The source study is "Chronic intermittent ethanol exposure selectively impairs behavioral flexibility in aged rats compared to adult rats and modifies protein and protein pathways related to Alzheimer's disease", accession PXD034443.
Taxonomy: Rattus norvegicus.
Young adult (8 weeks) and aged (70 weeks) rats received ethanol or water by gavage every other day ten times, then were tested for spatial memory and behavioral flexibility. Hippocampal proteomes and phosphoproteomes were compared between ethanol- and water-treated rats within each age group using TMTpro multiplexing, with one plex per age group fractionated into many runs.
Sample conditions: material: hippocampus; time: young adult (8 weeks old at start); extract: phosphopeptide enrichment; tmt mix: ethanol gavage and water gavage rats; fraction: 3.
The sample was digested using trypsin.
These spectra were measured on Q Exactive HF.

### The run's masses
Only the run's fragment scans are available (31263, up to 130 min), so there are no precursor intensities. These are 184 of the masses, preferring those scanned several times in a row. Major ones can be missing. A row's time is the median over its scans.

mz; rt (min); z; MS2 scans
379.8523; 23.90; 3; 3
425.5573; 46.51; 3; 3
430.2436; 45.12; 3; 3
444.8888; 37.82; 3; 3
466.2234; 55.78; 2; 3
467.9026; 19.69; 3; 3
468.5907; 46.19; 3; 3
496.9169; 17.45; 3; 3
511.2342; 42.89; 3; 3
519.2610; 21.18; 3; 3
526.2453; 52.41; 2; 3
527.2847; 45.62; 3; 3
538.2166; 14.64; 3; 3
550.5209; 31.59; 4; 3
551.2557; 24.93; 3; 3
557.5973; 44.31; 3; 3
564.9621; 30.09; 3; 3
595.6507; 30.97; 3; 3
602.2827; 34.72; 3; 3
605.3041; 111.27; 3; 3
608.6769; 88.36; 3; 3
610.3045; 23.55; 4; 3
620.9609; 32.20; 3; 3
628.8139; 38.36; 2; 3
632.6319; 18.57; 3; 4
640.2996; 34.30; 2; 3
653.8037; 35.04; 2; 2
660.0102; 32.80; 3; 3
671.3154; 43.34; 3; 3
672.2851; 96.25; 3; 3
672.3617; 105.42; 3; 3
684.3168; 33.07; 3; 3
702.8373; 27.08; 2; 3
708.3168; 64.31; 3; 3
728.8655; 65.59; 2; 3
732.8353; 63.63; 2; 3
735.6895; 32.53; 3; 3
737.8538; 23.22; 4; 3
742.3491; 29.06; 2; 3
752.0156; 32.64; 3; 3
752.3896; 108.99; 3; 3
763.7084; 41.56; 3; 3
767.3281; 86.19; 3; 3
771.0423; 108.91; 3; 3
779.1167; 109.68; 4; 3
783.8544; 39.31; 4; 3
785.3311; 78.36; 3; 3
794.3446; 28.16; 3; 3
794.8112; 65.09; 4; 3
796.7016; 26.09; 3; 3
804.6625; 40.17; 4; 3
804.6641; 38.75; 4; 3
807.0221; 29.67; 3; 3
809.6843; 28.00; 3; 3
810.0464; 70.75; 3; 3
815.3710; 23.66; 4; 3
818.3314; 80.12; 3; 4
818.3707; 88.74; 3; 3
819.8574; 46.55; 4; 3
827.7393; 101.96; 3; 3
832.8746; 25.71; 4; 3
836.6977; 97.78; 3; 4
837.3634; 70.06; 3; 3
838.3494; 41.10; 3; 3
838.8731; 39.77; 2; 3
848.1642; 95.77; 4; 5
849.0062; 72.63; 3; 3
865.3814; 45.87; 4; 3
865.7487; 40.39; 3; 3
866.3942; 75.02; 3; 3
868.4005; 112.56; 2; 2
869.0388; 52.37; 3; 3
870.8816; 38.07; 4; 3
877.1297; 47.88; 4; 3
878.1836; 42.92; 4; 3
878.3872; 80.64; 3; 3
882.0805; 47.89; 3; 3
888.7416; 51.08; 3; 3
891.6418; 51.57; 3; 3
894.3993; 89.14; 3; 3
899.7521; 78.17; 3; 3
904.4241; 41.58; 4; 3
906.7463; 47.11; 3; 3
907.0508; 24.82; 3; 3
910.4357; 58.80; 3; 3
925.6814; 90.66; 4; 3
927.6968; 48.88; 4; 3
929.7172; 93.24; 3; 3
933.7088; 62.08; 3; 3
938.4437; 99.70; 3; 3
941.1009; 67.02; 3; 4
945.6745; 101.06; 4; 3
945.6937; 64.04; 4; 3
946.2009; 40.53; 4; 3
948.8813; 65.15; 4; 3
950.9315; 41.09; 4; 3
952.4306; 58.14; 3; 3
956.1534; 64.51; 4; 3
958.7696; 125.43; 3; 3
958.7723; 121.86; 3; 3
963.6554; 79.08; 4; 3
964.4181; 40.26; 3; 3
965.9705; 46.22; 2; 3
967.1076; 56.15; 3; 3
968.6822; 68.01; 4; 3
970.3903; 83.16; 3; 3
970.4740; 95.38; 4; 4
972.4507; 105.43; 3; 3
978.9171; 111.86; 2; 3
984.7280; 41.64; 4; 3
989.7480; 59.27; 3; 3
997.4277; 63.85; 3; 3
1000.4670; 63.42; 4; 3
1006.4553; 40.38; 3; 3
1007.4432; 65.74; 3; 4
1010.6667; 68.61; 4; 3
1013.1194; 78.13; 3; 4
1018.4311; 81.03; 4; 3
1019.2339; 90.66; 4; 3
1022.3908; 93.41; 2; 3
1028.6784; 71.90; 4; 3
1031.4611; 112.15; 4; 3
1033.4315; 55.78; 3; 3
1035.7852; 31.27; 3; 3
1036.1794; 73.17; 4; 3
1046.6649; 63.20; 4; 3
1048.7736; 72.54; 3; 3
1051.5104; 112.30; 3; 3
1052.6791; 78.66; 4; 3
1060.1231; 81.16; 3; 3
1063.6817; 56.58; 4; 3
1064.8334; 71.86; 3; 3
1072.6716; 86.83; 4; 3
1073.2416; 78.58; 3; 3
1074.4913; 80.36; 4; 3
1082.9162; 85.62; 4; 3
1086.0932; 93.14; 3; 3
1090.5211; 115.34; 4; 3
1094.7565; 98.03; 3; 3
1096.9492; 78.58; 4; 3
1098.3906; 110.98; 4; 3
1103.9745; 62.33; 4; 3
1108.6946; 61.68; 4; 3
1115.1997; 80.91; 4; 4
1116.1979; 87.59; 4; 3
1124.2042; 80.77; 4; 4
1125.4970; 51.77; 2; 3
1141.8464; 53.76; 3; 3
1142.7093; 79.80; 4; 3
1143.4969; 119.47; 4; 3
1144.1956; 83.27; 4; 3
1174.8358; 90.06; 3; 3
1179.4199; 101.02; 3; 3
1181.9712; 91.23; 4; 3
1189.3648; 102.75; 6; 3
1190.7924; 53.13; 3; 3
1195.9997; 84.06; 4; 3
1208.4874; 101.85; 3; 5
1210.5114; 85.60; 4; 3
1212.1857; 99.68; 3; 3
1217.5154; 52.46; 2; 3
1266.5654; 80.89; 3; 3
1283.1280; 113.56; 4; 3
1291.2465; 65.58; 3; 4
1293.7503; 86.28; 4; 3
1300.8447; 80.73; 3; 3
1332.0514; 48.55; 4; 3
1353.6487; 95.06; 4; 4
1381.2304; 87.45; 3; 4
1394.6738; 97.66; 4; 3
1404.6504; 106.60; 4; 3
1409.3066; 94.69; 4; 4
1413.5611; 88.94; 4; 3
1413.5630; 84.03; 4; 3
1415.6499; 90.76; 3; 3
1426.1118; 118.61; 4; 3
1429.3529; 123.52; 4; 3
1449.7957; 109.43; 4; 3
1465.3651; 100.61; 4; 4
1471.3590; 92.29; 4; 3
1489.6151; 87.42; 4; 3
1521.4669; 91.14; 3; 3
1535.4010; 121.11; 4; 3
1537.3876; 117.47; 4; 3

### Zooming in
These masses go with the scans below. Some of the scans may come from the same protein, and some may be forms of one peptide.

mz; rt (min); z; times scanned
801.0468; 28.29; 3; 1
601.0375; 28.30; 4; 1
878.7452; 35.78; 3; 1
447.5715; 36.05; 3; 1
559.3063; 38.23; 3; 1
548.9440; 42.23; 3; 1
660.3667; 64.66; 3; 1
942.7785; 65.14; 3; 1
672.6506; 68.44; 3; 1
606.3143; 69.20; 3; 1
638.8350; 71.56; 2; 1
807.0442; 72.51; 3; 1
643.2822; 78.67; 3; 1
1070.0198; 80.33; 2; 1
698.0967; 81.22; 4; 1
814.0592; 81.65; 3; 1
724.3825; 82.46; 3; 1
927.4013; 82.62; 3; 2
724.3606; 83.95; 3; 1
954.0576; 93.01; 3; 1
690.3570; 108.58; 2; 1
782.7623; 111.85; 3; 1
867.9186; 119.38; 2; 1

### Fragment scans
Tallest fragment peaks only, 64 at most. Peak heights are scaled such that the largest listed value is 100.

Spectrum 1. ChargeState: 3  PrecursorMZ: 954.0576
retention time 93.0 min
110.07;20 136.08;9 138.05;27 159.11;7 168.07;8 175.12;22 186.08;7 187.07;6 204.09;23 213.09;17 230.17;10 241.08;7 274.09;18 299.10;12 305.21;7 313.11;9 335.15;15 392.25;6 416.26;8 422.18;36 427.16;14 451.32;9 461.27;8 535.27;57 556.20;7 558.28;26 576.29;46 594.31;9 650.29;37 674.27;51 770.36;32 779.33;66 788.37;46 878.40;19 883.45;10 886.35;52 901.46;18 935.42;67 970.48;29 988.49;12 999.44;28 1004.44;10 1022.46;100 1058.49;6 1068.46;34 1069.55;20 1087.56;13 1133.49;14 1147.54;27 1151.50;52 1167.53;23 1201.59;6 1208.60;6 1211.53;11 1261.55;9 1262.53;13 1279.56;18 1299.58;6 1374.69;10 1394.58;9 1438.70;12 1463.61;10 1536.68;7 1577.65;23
Leading candidate: (tmtpro)-SS(ph)DPDLSVNS(ph)DQESGVEDLSC(cam)R
Certainty: good
Peaks accounted for:
ion	m/z
y9+	1022.46
y8+	935.42
y6+	779.33
y4+	535.27
b5+	886.35
y10+	1151.50
b3+	674.27
b5-H3PO4+	788.37
b3-H3PO4+	576.29
y5+	650.29
y3+	422.18
b7-H2O+	1068.46
b6+	999.44
b8-H2O+	1167.53
y14-H3PO4+	1577.65
y1+	175.12
y7+	878.40
y11+	1279.56
b6-H3PO4+	901.46
internal-DP	213.09
y2+	335.15
y10-H2O+	1133.49
y11-NH3+	1262.53
b8-H3PO4+	1087.56
b7-H3PO4+	988.49
y9-H2O+	1004.44
y13-H3PO4+	1463.61
y12+	1394.58
y11-H2O+	1261.55
b2-H3PO4+	461.27
intact tag	305.21
b9+	1299.58
b9-H3PO4+	1201.59
b1+	392.25

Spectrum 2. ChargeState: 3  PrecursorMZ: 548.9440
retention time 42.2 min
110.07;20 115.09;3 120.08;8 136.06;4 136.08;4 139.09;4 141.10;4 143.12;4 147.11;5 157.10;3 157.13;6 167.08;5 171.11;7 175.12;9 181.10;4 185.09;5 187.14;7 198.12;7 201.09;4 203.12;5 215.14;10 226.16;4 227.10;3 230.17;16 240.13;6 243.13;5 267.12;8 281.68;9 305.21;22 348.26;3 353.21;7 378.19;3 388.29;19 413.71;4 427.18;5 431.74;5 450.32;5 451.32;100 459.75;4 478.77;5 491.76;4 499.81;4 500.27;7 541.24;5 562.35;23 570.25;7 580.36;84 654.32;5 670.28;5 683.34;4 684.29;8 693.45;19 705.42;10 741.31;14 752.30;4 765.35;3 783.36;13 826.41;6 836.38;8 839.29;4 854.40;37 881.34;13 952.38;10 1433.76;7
Leading candidate: (tmtpro)-S(ph)LS(ph)EAIEK(tmtpro)
Certainty: good
Peaks accounted for:
ion	m/z
y1+	451.32
y2+	580.36
b5-H3PO4+	854.40
y2-H2O+	562.35
intact tag	305.21
y3+	693.45
b4+	881.34
b4-H3PO4+	783.36
b5+	952.38
internal-IE-CO	215.14
y2-H2O++	281.68
internal-IE	243.13
b3-H3PO4+	654.32
y1++	226.16
internal-EA	201.09
b3+	752.30

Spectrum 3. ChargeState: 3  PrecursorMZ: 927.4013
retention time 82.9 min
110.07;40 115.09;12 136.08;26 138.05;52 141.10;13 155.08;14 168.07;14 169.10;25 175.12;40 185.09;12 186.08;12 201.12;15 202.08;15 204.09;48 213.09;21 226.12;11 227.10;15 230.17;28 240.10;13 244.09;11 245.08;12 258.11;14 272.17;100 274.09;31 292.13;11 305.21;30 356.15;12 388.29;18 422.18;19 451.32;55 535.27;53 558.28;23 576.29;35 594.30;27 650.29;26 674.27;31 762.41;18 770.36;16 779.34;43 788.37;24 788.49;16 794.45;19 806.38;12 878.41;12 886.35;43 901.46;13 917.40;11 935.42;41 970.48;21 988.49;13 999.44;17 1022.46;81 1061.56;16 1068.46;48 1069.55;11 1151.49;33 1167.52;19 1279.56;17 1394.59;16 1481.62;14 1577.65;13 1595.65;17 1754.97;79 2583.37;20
Compared with scan 1, the neutral mass is about 79.97 Da lighter. The peaks in common include that scan's y4+, y5+, y6+, y8+, y9+, y10+, y11+ and y12+.
Leading candidate: (tmtpro)-SS(ph)DPDLSVNSDQESGVEDLSC(cam)R
Certainty: fair
Alternative assignments: (tmtpro)-S(ph)SDPDLSVNSDQESGVEDLSC(cam)R [speculative]
The fragments leave the site open.
Peaks accounted for under the best match:
ion	m/z
y9+	1022.46
y4+	535.27
b7-H2O+	1068.46
y6+	779.34
b5+	886.35
y8+	935.42
y1+	175.12
b3-H3PO4+	576.29
y10+	1151.49
b3+	674.27
intact tag	305.21
y5+	650.29
b5-H3PO4+	788.37
internal-DP	213.09
y3+	422.18
b8-H2O+	1167.52
y11+	1279.56
y14+	1595.65
b6+	999.44
y12+	1394.59
internal-LS	201.12
internal-NS	202.08
y13+	1481.62
internal-QE	258.11
b7-H3PO4+	988.49
internal-QE-H2O	240.10
b6-H3PO4+	901.46
y14-H2O+	1577.65
internal-ED	245.08
internal-DP-CO	185.09
internal-DQ	244.09

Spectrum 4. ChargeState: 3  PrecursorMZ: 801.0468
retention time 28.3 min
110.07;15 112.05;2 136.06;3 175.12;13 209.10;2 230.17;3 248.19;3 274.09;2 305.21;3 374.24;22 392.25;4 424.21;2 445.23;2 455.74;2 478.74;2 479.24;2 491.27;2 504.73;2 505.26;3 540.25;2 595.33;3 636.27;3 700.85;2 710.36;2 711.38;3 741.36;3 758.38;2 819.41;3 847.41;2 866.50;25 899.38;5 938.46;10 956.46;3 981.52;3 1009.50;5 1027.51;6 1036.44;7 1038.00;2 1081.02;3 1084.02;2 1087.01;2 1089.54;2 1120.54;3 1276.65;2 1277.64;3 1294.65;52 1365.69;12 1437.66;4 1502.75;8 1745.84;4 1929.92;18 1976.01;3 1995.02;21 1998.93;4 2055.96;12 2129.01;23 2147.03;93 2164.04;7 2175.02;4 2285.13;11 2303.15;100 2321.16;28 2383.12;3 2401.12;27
Leading candidate: (tmtpro)-SPS(ph)GGEHAPSEDSGK(tmtpro)DR
Certainty: fair
Alternative assignments: (tmtpro)-S(ph)PSGGEHAPSEDSGK(tmtpro)DR [speculative]
The fragments leave the site open.
Peaks accounted for under the best match:
ion	m/z
y9+	1294.65
precursor+	2401.12
y5+	866.50
imm H	110.07
y1+	175.12
y10+	1365.69
b7-H3PO4+	938.46
y11+	1502.75
b7+	1036.44
b6+	899.38
b8-H3PO4+	1009.50
b1+	392.25
y14+	1745.84
b12-H3PO4+	1437.66
y16-H3PO4++	956.46
y9-NH3+	1277.64
intact tag	305.21
b8-H3PO4++	505.26
y6+	981.52
y9-H2O+	1276.65
y6++	491.27

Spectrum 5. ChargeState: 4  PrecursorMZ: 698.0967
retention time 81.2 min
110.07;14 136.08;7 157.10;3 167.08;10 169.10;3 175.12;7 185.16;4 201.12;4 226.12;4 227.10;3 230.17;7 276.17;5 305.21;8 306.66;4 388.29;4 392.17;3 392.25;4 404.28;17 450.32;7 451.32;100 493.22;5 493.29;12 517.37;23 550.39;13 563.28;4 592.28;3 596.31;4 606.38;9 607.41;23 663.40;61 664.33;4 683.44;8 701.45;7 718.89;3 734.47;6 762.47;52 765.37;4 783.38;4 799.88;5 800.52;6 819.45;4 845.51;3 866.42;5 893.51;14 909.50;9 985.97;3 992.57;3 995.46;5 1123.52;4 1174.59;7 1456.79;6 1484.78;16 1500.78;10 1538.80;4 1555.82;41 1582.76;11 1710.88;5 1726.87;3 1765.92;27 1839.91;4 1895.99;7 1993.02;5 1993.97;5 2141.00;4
Leading candidate: (tmtpro)-STIGVM(ox)VT(ph)ASHNPEEDNGVK(tmtpro)
Certainty: tentative
Alternative assignments: (tmtpro)-STIGVM(ox)VTAS(ph)HNPEEDNGVK(tmtpro) [tentative]
The fragments leave the site open.
Peaks accounted for under the best match:
ion	m/z
y1+	451.32
b4+	663.40
b5+	762.47
y3+	607.41
imm H	110.07
y2+	550.39
b2+	493.29
b12-H3PO4+	1500.78
b3+	606.38
b6+	909.50
intact tag	305.21
y8-NH3+	1174.59
a5+	734.47
b12++	799.88
y5-NH3+	819.45
b1+	392.25
y8++	596.31
y11++	765.37
internal-PE	227.10
b16-H3PO4++	985.97
b14-H3PO4+	1726.87
internal-GV	157.10
b6-CH4SO+	845.51

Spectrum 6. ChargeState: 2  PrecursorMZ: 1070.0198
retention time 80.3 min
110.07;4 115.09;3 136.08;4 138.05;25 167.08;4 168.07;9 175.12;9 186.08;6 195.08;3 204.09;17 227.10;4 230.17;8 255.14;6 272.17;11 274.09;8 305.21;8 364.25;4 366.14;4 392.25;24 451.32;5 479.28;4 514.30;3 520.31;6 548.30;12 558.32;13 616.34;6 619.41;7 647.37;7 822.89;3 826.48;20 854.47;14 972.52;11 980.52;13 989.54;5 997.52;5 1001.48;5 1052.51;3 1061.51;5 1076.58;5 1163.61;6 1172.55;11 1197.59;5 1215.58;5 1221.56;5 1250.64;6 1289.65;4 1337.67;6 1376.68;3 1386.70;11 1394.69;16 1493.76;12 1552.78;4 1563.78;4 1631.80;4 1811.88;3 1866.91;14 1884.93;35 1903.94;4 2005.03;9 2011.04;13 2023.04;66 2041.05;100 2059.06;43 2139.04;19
Leading candidate: (tmtpro)-SSS(ph)VGSSSSYPISSAVPR
Certainty: firm
Peaks accounted for:
ion	m/z
b1+	392.25
y8+	826.48
precursor+	2139.04
y14+	1394.69
y15+	1493.76
b3-H3PO4+	548.30
y9-NH3+	972.52
y2+	272.17
y1+	175.12
intact tag	305.21
b4-H3PO4+	647.37
y2-NH3+	255.14
y12+	1250.64
y13+	1337.67
y6+	616.34
y11+	1163.61
b10-H3PO4+	1215.58
y10+	1076.58
y9+	989.54
precursor-NH3++	1061.51
imm Y	136.08
a1+	364.25
b2+	479.28
b9-H3PO4+	1052.51
y14-H2O+	1376.68

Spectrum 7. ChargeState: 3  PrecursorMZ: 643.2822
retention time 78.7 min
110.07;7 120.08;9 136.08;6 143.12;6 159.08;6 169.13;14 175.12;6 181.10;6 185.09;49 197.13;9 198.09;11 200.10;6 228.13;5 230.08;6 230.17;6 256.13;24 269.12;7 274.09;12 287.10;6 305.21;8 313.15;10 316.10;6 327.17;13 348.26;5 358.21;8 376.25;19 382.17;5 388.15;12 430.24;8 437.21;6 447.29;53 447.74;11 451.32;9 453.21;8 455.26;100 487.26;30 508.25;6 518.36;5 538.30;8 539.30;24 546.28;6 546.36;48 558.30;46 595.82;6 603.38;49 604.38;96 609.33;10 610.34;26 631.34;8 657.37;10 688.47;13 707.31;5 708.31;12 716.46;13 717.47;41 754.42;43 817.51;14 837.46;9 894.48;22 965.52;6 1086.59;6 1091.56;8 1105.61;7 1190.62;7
Leading candidate: (ac)-AAAGSAAVS(ph)GAGT(ph)PVAGPTGR
Certainty: fair
Alternative assignments: (ac)-AAAGS(ph)AAVSGAGT(ph)PVAGPTGR [speculative]
The fragments leave the site open.
Peaks accounted for under the best match:
ion	m/z
b2+	185.09
y6+	558.30
y8+	754.42
y5+	487.26
b3+	256.13
y10-H3PO4+	894.48
internal-AGPT	327.17
y10-H3PO4++	447.74
y7+	657.37
b4+	313.15
y9-H3PO4+	837.46
b6-H2O+	453.21
y4+	430.24
y11-H3PO4+	965.52
y1+	175.12
internal-AAG	200.10
b5-H2O+	382.17
a3+	228.13

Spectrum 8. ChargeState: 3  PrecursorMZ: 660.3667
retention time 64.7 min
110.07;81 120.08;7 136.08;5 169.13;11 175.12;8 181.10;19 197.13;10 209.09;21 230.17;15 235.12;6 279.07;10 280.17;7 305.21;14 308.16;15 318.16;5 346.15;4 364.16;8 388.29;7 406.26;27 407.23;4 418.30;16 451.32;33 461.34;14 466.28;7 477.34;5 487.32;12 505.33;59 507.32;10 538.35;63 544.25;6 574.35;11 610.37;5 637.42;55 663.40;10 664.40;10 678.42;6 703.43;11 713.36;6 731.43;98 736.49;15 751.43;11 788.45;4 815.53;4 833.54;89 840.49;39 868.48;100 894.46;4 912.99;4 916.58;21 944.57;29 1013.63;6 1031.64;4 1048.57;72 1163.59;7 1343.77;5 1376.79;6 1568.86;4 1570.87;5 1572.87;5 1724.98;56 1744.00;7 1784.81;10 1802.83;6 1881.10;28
Leading candidate: (tmtpro)-TVPEHPT(ph)PVVSK(tmtpro)
Certainty: firm
Peaks accounted for:
ion	m/z
b5+	868.48
b4+	731.43
y5+	833.54
imm H	110.07
b7-H3PO4+	1048.57
y2+	538.35
b2+	505.33
y3+	637.42
a5+	840.49
y1+	451.32
b1+	406.26
y6-H3PO4+	916.58
y4+	736.49
intact tag	305.21
b2-H2O+	487.32
internal-VP-CO	169.13
a4+	703.43
internal-PT(ph)	279.07
internal-VP	197.13
y7-H3PO4++	507.32
internal-PEH	364.16
y7-H3PO4+	1013.63
internal-HP	235.12
y10-H3PO4+	1376.79
a2+	477.34
b10-H3PO4+	1343.77
y5-H2O+	815.53
internal-PEH-H2O	346.15

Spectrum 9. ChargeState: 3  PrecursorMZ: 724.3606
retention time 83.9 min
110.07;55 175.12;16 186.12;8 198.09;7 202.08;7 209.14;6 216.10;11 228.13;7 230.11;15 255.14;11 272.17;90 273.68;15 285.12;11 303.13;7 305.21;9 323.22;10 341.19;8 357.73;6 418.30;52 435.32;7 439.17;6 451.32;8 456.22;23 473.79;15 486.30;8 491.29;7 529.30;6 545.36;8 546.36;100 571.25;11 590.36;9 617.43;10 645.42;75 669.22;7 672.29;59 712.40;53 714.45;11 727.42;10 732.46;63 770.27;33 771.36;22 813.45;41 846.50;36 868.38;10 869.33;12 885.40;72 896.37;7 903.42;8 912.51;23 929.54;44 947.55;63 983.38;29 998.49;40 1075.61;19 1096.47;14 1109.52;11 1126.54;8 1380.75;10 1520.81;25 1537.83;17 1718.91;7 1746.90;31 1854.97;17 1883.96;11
Leading candidate: (tmtpro)-IQVSNTQINVTDDS(ph)PR
Certainty: firm
Peaks accounted for:
ion	m/z
b2+	546.36
y2+	272.17
b3+	645.42
y8-H3PO4+	885.40
b4+	732.46
b6+	947.55
y6-H3PO4+	672.29
b1+	418.30
b6-H2O+	929.54
y9-H3PO4+	998.49
b5+	846.50
y6+	770.27
y8+	983.38
y4-H3PO4+	456.22
y7-H3PO4+	771.36
b7+	1075.61
y1+	175.12
internal-TQ	230.11
y9+	1096.47
y7+	869.33
internal-SNT-H2O	285.12
b4-H2O+	714.45
internal-NT	216.10
y2-NH3+	255.14
y5-H3PO4+	571.25
y15-H2O++	868.38
a3+	617.43
intact tag	305.21
y3-H3PO4+	341.19
y10-H3PO4+	1126.54
internal-NT-H2O	198.09
internal-QV	228.13
internal-SN	202.08
internal-SNT	303.13
y5+	669.22
y3+	439.17

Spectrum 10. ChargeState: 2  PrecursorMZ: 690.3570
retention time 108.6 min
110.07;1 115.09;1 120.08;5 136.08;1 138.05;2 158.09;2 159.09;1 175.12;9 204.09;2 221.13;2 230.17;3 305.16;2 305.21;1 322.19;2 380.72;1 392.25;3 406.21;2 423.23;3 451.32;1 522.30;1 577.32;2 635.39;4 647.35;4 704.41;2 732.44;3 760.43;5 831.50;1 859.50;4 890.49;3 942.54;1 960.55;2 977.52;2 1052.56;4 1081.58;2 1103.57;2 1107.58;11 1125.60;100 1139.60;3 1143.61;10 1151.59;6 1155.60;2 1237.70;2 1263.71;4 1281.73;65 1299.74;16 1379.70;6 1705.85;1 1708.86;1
Leading candidate: (tmtpro)-SWS(ph)LVTFR
Certainty: firm
Peaks accounted for:
ion	m/z
y1+	175.12
precursor+	1379.70
b4-H3PO4+	760.43
imm F	120.08
b5-H3PO4+	859.50
y5+	635.39
b3-H3PO4+	647.35
y7-H3PO4+	890.49
y3+	423.23
b1+	392.25
b6-H3PO4+	960.55
y3-NH3+	406.21
y1-NH3+	158.09
y2+	322.19
y2-NH3+	305.16
y6-H3PO4+	704.41
intact tag	305.21
imm W	159.09
y4+	522.30

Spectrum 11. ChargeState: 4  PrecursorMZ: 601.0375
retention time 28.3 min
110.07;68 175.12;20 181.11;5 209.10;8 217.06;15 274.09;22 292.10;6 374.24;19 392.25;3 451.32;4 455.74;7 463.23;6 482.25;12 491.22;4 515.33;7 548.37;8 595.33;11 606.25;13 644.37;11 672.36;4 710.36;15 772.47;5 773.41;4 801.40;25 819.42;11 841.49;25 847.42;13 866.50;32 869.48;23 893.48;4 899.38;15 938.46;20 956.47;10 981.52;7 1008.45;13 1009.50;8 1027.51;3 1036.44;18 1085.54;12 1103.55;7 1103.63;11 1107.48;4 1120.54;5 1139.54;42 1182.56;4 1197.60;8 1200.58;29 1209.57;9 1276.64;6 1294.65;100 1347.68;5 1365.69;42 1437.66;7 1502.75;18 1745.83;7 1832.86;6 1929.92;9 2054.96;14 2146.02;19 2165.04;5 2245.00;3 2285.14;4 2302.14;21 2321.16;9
Leading candidate: (tmtpro)-S(ph)PSGGEHAPSEDSGK(tmtpro)DR
Certainty: fair
Alternative assignments: (tmtpro)-SPS(ph)GGEHAPSEDSGK(tmtpro)DR [speculative]
The fragments leave the site open.
Peaks accounted for under the best match:
ion	m/z
y9+	1294.65
imm H	110.07
y10+	1365.69
y5+	866.50
b6-H3PO4+	801.40
y1+	175.12
b7-H3PO4+	938.46
y11+	1502.75
b7+	1036.44
b6+	899.38
a7+	1008.45
y16+	1929.92
internal-HA	209.10
y8+	1197.60
b8-H3PO4+	1009.50
b12-H3PO4+	1437.66
y14+	1745.83
y6+	981.52
y9-H2O+	1276.64
y15+	1832.86
internal-HA-CO	181.11
y10-H2O+	1347.68
b8+	1107.48
b5-H3PO4+	672.36

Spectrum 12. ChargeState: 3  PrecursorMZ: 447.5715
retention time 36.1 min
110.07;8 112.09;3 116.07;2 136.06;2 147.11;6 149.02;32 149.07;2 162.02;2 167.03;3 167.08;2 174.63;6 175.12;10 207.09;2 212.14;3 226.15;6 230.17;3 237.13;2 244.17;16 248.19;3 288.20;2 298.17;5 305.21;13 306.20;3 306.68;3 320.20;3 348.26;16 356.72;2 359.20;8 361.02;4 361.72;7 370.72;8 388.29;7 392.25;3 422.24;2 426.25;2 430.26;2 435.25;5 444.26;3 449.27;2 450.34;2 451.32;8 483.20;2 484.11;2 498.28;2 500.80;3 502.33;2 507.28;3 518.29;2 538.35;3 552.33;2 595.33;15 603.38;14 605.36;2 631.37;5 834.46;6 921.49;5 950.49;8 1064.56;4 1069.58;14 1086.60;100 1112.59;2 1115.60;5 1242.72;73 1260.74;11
Leading candidate: (tmtpro)-SGS(ph)LPRPSR
Certainty: good
Peaks accounted for:
ion	m/z
y5-NH3+	595.33
intact tag	305.21
y1+	175.12
y3+	359.20
b4-H3PO4+	631.37
y5-NH3++	298.17
imm R-NH3	112.09
y5++	306.68
b1+	392.25
b3-H3PO4+	518.29
y4-NH3+	498.28
y8-H3PO4++	426.25
b2+	449.27

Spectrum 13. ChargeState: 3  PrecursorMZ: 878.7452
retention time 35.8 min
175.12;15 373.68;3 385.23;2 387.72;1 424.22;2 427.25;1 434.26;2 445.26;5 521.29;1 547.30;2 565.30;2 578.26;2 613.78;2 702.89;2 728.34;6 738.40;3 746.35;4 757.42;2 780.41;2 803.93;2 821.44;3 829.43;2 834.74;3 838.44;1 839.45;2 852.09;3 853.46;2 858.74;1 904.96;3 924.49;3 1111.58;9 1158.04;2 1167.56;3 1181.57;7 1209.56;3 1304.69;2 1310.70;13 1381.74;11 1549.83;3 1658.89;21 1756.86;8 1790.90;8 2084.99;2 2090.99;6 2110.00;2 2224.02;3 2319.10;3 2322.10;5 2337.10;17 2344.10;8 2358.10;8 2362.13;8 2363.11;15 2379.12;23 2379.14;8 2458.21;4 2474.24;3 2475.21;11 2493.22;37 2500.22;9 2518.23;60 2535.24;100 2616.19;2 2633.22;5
Leading candidate: (tmtpro)-ESPRPPAAAEAPAGS(ph)DGEDGGRR
Certainty: firm
Peaks accounted for:
ion	m/z
y1+	175.12
b10+	1310.70
b11+	1381.74
b22-H3PO4+	2362.13
b16-H3PO4+	1790.90
b22-H3PO4++	1181.57
y7-H2O+	728.34
y4+	445.26
y7+	746.35
y7++	373.68
b13+	1549.83
b1+	434.26
b14++	803.93
b8-NH3++	547.30
y12-H3PO4++	578.26
b4-NH3+	757.42
y13-H3PO4++	613.78
b4++	387.72
b15-H3PO4++	838.44
b2+	521.29
y4-H2O+	427.25

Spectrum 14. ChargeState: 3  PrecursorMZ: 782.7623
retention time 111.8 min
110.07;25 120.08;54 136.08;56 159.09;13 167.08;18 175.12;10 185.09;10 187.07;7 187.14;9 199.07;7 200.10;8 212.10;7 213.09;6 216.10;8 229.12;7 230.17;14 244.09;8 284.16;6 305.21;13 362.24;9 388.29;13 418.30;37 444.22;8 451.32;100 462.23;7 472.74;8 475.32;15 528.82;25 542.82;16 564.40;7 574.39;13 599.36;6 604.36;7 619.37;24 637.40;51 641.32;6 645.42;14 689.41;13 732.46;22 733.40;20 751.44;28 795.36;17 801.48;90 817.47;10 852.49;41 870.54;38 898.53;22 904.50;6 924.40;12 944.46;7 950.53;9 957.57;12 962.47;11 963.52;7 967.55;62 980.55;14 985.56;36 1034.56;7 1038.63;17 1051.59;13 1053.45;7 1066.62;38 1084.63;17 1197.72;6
Leading candidate: (tmtpro)-LSNLS(ph)PSVIAQTNWK(tmtpro)
Certainty: good
Peaks accounted for:
ion	m/z
y1+	451.32
b5-H3PO4+	801.48
y2+	637.40
y4+	852.49
b1+	418.30
b7-H3PO4+	985.56
y3+	751.44
b3+	619.37
b6-H3PO4+	898.53
b4+	732.46
internal-PS-H2O	167.08
b8-H3PO4+	1084.63
y5+	980.55
imm W	159.09
intact tag	305.21
y6+	1051.59
internal-PS	185.09
internal-TN	216.10
internal-AQ	200.10
y6-NH3+	1034.56
y5-NH3+	963.52
internal-PSV	284.16
b9-H3PO4+	1197.72

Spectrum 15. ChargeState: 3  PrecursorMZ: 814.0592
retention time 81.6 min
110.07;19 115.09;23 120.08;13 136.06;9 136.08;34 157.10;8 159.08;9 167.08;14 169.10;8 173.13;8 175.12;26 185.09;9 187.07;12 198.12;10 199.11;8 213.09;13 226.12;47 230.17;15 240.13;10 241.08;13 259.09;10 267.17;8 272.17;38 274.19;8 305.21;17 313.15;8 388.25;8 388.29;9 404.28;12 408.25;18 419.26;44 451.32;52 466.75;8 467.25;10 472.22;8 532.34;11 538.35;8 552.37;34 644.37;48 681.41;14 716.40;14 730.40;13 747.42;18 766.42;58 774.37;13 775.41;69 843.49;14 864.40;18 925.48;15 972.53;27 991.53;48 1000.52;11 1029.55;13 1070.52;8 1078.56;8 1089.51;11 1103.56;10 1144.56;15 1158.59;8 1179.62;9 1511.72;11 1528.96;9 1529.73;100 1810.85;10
Leading candidate: (tmtpro)-NPQMPQYTSPQPGSALS(ph)PR
Certainty: good
Alternative assignments: (tmtpro)-NPQMPQYTSPQPGS(ph)ALSPR [speculative]
The fragments leave the site open.
Peaks accounted for under the best match:
ion	m/z
b4+	775.41
y8-H3PO4+	766.42
y10-H3PO4+	991.53
b3+	644.37
b1+	419.26
y2+	272.17
imm Y	136.08
a6+	972.53
y1+	175.12
a4+	747.42
y8+	864.40
intact tag	305.21
y10+	1089.51
b6+	1000.52
y12-H3PO4+	1179.62
y11-H3PO4+	1078.56
internal-SPQ	313.15

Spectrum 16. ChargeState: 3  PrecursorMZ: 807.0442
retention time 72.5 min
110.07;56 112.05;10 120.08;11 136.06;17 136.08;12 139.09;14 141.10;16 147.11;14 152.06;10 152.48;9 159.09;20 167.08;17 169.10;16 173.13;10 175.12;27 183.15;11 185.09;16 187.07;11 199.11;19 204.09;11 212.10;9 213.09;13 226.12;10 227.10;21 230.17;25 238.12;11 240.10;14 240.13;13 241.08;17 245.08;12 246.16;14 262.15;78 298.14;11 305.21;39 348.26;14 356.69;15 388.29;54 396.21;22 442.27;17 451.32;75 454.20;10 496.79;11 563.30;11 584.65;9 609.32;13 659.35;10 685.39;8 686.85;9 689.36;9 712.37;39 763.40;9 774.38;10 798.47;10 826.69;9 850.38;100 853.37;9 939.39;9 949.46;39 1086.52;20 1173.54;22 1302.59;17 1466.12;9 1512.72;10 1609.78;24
Leading candidate: (tmtpro)-HS(ph)SNPPLESHVGWVMDSR
Certainty: tentative
Alternative assignments: (tmtpro)-HSS(ph)NPPLESHVGWVMDSR [tentative]
The fragments leave the site open.
Peaks accounted for under the best match:
ion	m/z
y7+	850.38
y2+	262.15
imm H	110.07
intact tag	305.21
b4-H3PO4+	712.37
y8+	949.46
y1+	175.12
y14+	1609.78
y10+	1173.54
y9+	1086.52
imm W	159.09
b1+	442.27
y11+	1302.59
b4-H3PO4++	356.69
b5++	454.20
y13+	1512.72
precursor-H3PO4+++	774.38
internal-NP	212.10
b10-H3PO4++	686.85

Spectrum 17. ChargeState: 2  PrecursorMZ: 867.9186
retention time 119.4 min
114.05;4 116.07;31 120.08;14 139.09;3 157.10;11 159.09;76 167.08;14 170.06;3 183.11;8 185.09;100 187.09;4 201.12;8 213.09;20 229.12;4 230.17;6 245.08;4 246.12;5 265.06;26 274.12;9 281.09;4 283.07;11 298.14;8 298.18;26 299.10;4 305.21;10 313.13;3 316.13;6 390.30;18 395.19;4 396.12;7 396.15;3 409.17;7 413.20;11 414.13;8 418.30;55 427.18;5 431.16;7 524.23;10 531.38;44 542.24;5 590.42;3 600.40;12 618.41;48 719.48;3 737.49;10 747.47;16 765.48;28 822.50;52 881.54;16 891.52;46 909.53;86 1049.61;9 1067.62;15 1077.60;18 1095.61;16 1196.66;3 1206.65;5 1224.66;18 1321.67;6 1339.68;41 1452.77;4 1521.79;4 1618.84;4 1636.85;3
Leading candidate: (tmtpro)-ILSFGSWEDLS(ph)P
Certainty: firm
Peaks accounted for:
ion	m/z
y2-H3PO4+	185.09
b6+	909.53
imm W	159.09
b1+	418.30
b5+	822.50
b3+	618.41
b6-H2O+	891.52
b2+	531.38
b9+	1339.68
y1+	116.07
b4+	765.48
y3-H3PO4+	298.18
y2-H2O+	265.06
b7-H2O+	1077.60
a1+	390.30
b8+	1224.66
b7+	1095.61
a6+	881.54
b4-H2O+	747.47
a7+	1067.62
imm F	120.08
b3-H2O+	600.40
y2+	283.07
y4-H3PO4+	413.20
a4+	737.49
intact tag	305.21
internal-SW	274.12
internal-LS-H2O	183.11
internal-LS	201.12
internal-WED	431.16
internal-DLS(ph)	396.12
internal-WE	316.13
b9-H2O+	1321.67
b8-H2O+	1206.65
internal-SW-CO	246.12
y5-H3PO4+	542.24
b11-H3PO4+	1521.79
internal-LS(ph)	281.09
internal-ED	245.08
internal-DL	229.12
b10+	1452.77
a8+	1196.66
y3+	396.15
a3+	590.42

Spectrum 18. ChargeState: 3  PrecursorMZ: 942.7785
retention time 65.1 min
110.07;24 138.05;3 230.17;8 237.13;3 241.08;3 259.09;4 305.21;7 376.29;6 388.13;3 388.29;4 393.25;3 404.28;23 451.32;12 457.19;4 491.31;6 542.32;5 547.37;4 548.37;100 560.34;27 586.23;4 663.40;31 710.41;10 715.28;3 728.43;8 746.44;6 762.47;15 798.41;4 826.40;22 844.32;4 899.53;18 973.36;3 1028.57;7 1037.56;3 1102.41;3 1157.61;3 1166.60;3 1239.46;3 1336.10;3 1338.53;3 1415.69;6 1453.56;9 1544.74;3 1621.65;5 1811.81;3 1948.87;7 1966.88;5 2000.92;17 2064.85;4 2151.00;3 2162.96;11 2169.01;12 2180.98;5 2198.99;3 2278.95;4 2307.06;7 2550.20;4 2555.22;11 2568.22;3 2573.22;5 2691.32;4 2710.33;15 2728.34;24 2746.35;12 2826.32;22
Leading candidate: (tmtpro)-VSS(ph)PAPTEEEEEEEHVDPK(tmtpro)
Certainty: firm
Peaks accounted for:
ion	m/z
y2+	548.37
y3+	663.40
b3-H3PO4+	560.34
imm H	110.07
b1+	404.28
precursor+	2826.32
b5+	826.40
y5+	899.53
y14+	2000.92
y4+	762.47
y1+	451.32
y16+	2169.01
b5-H3PO4+	728.43
intact tag	305.21
y6+	1028.57
b2+	491.31
y9+	1415.69
a1+	376.29
b17-H3PO4+	2180.98
b15-H3PO4+	1966.88
internal-EE	259.09
b15+	2064.85
internal-PTEEE	586.23
a5+	798.41
internal-PTEE	457.19
b17+	2278.95
internal-PTEEEE	715.28
y7+	1157.61
internal-HV	237.13
internal-EE-H2O	241.08
y10+	1544.74
internal-EEE	388.13
y16-H2O+	2151.00

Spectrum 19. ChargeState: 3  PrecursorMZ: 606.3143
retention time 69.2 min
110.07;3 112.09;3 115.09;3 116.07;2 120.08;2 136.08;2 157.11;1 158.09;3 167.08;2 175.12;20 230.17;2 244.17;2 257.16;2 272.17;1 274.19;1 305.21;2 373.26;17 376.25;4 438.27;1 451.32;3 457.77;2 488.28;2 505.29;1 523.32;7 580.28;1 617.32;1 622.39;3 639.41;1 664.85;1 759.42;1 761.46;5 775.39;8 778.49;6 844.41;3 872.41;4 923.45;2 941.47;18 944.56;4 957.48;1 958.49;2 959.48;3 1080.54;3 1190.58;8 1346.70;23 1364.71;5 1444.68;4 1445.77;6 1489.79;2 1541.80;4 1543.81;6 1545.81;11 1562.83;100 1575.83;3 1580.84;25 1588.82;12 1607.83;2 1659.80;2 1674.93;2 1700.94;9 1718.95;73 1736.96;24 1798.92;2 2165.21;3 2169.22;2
Leading candidate: (tmtpro)-AFVRPS(ph)GTEDVVR
Certainty: firm
Peaks accounted for:
ion	m/z
b10-H3PO4+	1346.70
y1+	175.12
y9-H3PO4+	941.47
y3+	373.26
y7+	775.39
b2+	523.32
b4+	778.49
b11-H3PO4+	1445.77
b4-NH3+	761.46
b6-H3PO4+	944.56
b10+	1444.68
b1+	376.25
b3+	622.39
imm R-NH3	112.09
y8-H3PO4+	844.41
y1-NH3+	158.09
y4+	488.28
y2-NH3+	257.16
intact tag	305.21
imm F	120.08
y2+	274.19
y5+	617.32
y1-H2O+	157.11
b5++	438.27

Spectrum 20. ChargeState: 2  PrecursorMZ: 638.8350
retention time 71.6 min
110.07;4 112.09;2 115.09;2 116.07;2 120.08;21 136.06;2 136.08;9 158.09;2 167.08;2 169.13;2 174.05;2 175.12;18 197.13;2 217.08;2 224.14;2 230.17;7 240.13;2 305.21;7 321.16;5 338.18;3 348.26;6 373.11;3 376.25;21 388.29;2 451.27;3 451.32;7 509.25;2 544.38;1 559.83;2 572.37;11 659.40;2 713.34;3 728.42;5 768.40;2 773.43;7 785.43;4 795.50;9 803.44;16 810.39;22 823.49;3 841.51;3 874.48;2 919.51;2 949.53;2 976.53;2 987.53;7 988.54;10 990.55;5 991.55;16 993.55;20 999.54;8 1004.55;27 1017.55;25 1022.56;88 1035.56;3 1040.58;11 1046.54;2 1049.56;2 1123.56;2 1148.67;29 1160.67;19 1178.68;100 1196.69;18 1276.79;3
Leading candidate: (tmtpro)-APVSS(ph)LYR
Certainty: good
Peaks accounted for:
ion	m/z
b1+	376.25
y1+	175.12
y7-H3PO4+	803.44
b3+	572.37
imm Y	136.08
intact tag	305.21
a1+	348.26
b5-H3PO4+	728.42
y2-NH3+	321.16
y3+	451.27
y2+	338.18
b6-H3PO4+	841.51
y1-NH3+	158.09
b4+	659.40
imm R-NH3	112.09
a3+	544.38

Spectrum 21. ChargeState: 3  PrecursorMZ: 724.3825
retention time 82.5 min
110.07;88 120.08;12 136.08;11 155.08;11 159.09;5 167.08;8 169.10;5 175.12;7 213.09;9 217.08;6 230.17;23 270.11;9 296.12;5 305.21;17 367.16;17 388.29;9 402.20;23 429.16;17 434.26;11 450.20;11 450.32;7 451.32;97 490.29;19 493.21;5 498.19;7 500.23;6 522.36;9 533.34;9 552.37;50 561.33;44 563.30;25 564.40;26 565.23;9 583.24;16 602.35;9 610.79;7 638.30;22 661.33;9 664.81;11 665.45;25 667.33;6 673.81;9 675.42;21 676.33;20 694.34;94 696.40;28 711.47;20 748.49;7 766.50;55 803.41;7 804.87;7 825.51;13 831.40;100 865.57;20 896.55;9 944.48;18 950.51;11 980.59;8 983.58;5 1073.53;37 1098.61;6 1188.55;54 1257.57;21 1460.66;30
Leading candidate: (tmtpro)-EEMHLEDSANFIK(tmtpro)
Certainty: firm
Peaks accounted for:
ion	m/z
b4+	831.40
y1+	451.32
b3+	694.34
imm H	110.07
b7+	1188.55
b6+	1073.53
b10+	1460.66
y2+	564.40
b2+	563.30
b8++	638.30
b8-H2O+	1257.57
b3-H2O+	676.33
y3+	711.47
b5+	944.48
intact tag	305.21
y4+	825.51
imm F	120.08
b9-H2O++	664.81
b1+	434.26
b9++	673.81
y5+	896.55
a4+	803.41
y7+	1098.61
y6+	983.58

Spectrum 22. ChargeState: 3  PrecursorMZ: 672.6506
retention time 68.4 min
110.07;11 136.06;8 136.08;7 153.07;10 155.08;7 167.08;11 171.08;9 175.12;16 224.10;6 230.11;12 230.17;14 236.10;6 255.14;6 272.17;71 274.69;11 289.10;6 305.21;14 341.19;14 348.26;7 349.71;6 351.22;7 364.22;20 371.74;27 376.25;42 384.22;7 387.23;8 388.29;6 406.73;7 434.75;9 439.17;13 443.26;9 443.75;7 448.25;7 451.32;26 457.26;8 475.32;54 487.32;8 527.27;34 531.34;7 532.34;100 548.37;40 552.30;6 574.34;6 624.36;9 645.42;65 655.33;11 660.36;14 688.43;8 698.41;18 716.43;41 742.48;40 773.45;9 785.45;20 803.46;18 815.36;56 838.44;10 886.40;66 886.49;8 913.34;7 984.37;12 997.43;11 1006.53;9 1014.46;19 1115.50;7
Leading candidate: (tmtpro)-AVGPSSTQAC(cam)QWS(ph)PR
Certainty: firm
Peaks accounted for:
ion	m/z
b3+	532.34
y2+	272.17
y7-H3PO4+	886.40
y6-H3PO4+	815.36
b2+	475.32
b1+	376.25
b5+	716.43
y4-H3PO4+	527.27
b6-H2O+	785.45
y8-H3PO4+	1014.46
b6+	803.46
b5-H2O+	698.41
y1+	175.12
y3-H3PO4+	341.19
intact tag	305.21
y3+	439.17
internal-TQ	230.11
y7+	984.37
y5-H3PO4+	655.33
b7-H2O+	886.49
a5+	688.43
y9-H3PO4+	1115.50
internal-GP	155.08
y6+	913.34
a1+	348.26
internal-C(cam)Q	289.10
y2-NH3+	255.14

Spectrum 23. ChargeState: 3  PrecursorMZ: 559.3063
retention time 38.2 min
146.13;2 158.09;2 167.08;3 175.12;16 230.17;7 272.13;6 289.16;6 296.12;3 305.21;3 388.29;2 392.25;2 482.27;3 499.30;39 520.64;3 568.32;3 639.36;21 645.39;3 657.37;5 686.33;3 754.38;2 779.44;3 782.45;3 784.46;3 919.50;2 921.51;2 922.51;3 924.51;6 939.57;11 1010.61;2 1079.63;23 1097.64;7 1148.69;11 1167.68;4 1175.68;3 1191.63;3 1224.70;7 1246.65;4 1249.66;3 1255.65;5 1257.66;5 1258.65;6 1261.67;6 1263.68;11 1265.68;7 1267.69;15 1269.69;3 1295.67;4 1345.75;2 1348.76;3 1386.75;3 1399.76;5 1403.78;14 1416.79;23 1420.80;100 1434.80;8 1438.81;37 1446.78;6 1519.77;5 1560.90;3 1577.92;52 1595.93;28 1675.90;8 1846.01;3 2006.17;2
Leading candidate: (tmtpro)-SK(tmtpro)DAS(ph)PINR
Certainty: firm
Peaks accounted for:
ion	m/z
y4+	499.30
b5-H3PO4+	1079.63
y6-H3PO4+	639.36
y1+	175.12
b3+	939.57
precursor+	1675.90
y2+	289.16
y2-NH3+	272.13
intact tag	305.21
y4-NH3+	482.27
y5-H3PO4+	568.32
b7-H3PO4++	645.39
b4+	1010.61
y7-H3PO4+	754.38
y1-NH3+	158.09
b1+	392.25

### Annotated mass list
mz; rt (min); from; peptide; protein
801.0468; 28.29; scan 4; (tmtpro)-SPS(ph)GGEHAPSEDSGK(tmtpro)DR (site uncertain); Mtmr7
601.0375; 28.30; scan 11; (tmtpro)-S(ph)PSGGEHAPSEDSGK(tmtpro)DR (site uncertain); Mtmr7
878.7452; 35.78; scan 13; (tmtpro)-ESPRPPAAAEAPAGS(ph)DGEDGGRR; Larp1
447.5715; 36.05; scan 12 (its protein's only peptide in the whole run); (tmtpro)-SGS(ph)LPRPSR; Samd8 (rests on one peptide)
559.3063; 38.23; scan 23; (tmtpro)-SK(tmtpro)DAS(ph)PINR; Prp4k
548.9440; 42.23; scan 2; (tmtpro)-S(ph)LS(ph)EAIEK(tmtpro); Bltp3b
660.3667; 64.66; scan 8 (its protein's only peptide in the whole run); (tmtpro)-TVPEHPT(ph)PVVSK(tmtpro); Kcnj13 (rests on one peptide)
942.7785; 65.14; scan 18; (tmtpro)-VSS(ph)PAPTEEEEEEEHVDPK(tmtpro); Arid1a
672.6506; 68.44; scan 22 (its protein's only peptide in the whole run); (tmtpro)-AVGPSSTQAC(cam)QWS(ph)PR; Cyfip2 (rests on one peptide)
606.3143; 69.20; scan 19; (tmtpro)-AFVRPS(ph)GTEDVVR; Pgm3
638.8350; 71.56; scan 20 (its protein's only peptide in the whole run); (tmtpro)-APVSS(ph)LYR; Pcdhgc3 (rests on one peptide)
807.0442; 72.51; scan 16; (tmtpro)-HS(ph)SNPPLESHVGWVMDSR (site uncertain); Larp1
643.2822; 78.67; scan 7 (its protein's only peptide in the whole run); (ac)-AAAGSAAVS(ph)GAGT(ph)PVAGPTGR (site uncertain); Snapin (rests on one peptide)
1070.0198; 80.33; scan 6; (tmtpro)-SSS(ph)VGSSSSYPISSAVPR; Plec
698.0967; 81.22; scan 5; (tmtpro)-STIGVM(ox)VT(ph)ASHNPEEDNGVK(tmtpro) (site uncertain); Pgm3
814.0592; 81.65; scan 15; (tmtpro)-NPQMPQYTSPQPGSALS(ph)PR (site uncertain); Arid1a
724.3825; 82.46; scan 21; (tmtpro)-EEMHLEDSANFIK(tmtpro); Atp2a2
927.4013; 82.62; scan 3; (tmtpro)-SS(ph)DPDLSVNSDQESGVEDLSC(cam)R (site uncertain); Mtmr7
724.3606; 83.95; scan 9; (tmtpro)-IQVSNTQINVTDDS(ph)PR; Bltp3b
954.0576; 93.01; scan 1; (tmtpro)-SS(ph)DPDLSVNS(ph)DQESGVEDLSC(cam)R; Mtmr7
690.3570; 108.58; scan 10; (tmtpro)-SWS(ph)LVTFR; Plec
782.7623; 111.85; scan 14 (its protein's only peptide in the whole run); (tmtpro)-LSNLS(ph)PSVIAQTNWK(tmtpro); Dennd5a (rests on one peptide)
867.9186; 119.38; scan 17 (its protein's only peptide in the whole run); (tmtpro)-ILSFGSWEDLS(ph)P; Fbxo6 (rests on one peptide)

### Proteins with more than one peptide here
- Scans 1, 3, 4 and 11: 2 peptides of Myotubularin related protein 7 (Mtmr7, A0A8I6GGY0). These scans cover residues 636-674 of its 684 residues.
- Scans 2 and 9: 2 peptides of Similar to CG31653-PA, isoform CRA_a (Bltp3b, A6IFS5). These scans cover residues 259-266 and 1312-1327 of its 1467 residues.
- Scans 5 and 19: 2 peptides of Phosphoacetylglucosamine mutase (Pgm3, A6I1U8). These scans cover residues 55-74 and 493-505 of its 552 residues.
- Scans 6 and 10: 2 peptides of Plectin (Plec, P30427). These scans cover residues 1048-1055 and 4387-4404 of its 4687 residues.
- Scans 13 and 16: 2 peptides of La ribonucleoprotein 1, translational regulator (Larp1, A0A8I6GJC3). These scans cover residues 198-220 and 931-948 of its 1204 residues.
- Scans 15 and 18: 2 peptides of AT-rich interaction domain 1A (Arid1a, D4A3E3). These scans cover residues 753-771 and 1761-1779 of its 2291 residues.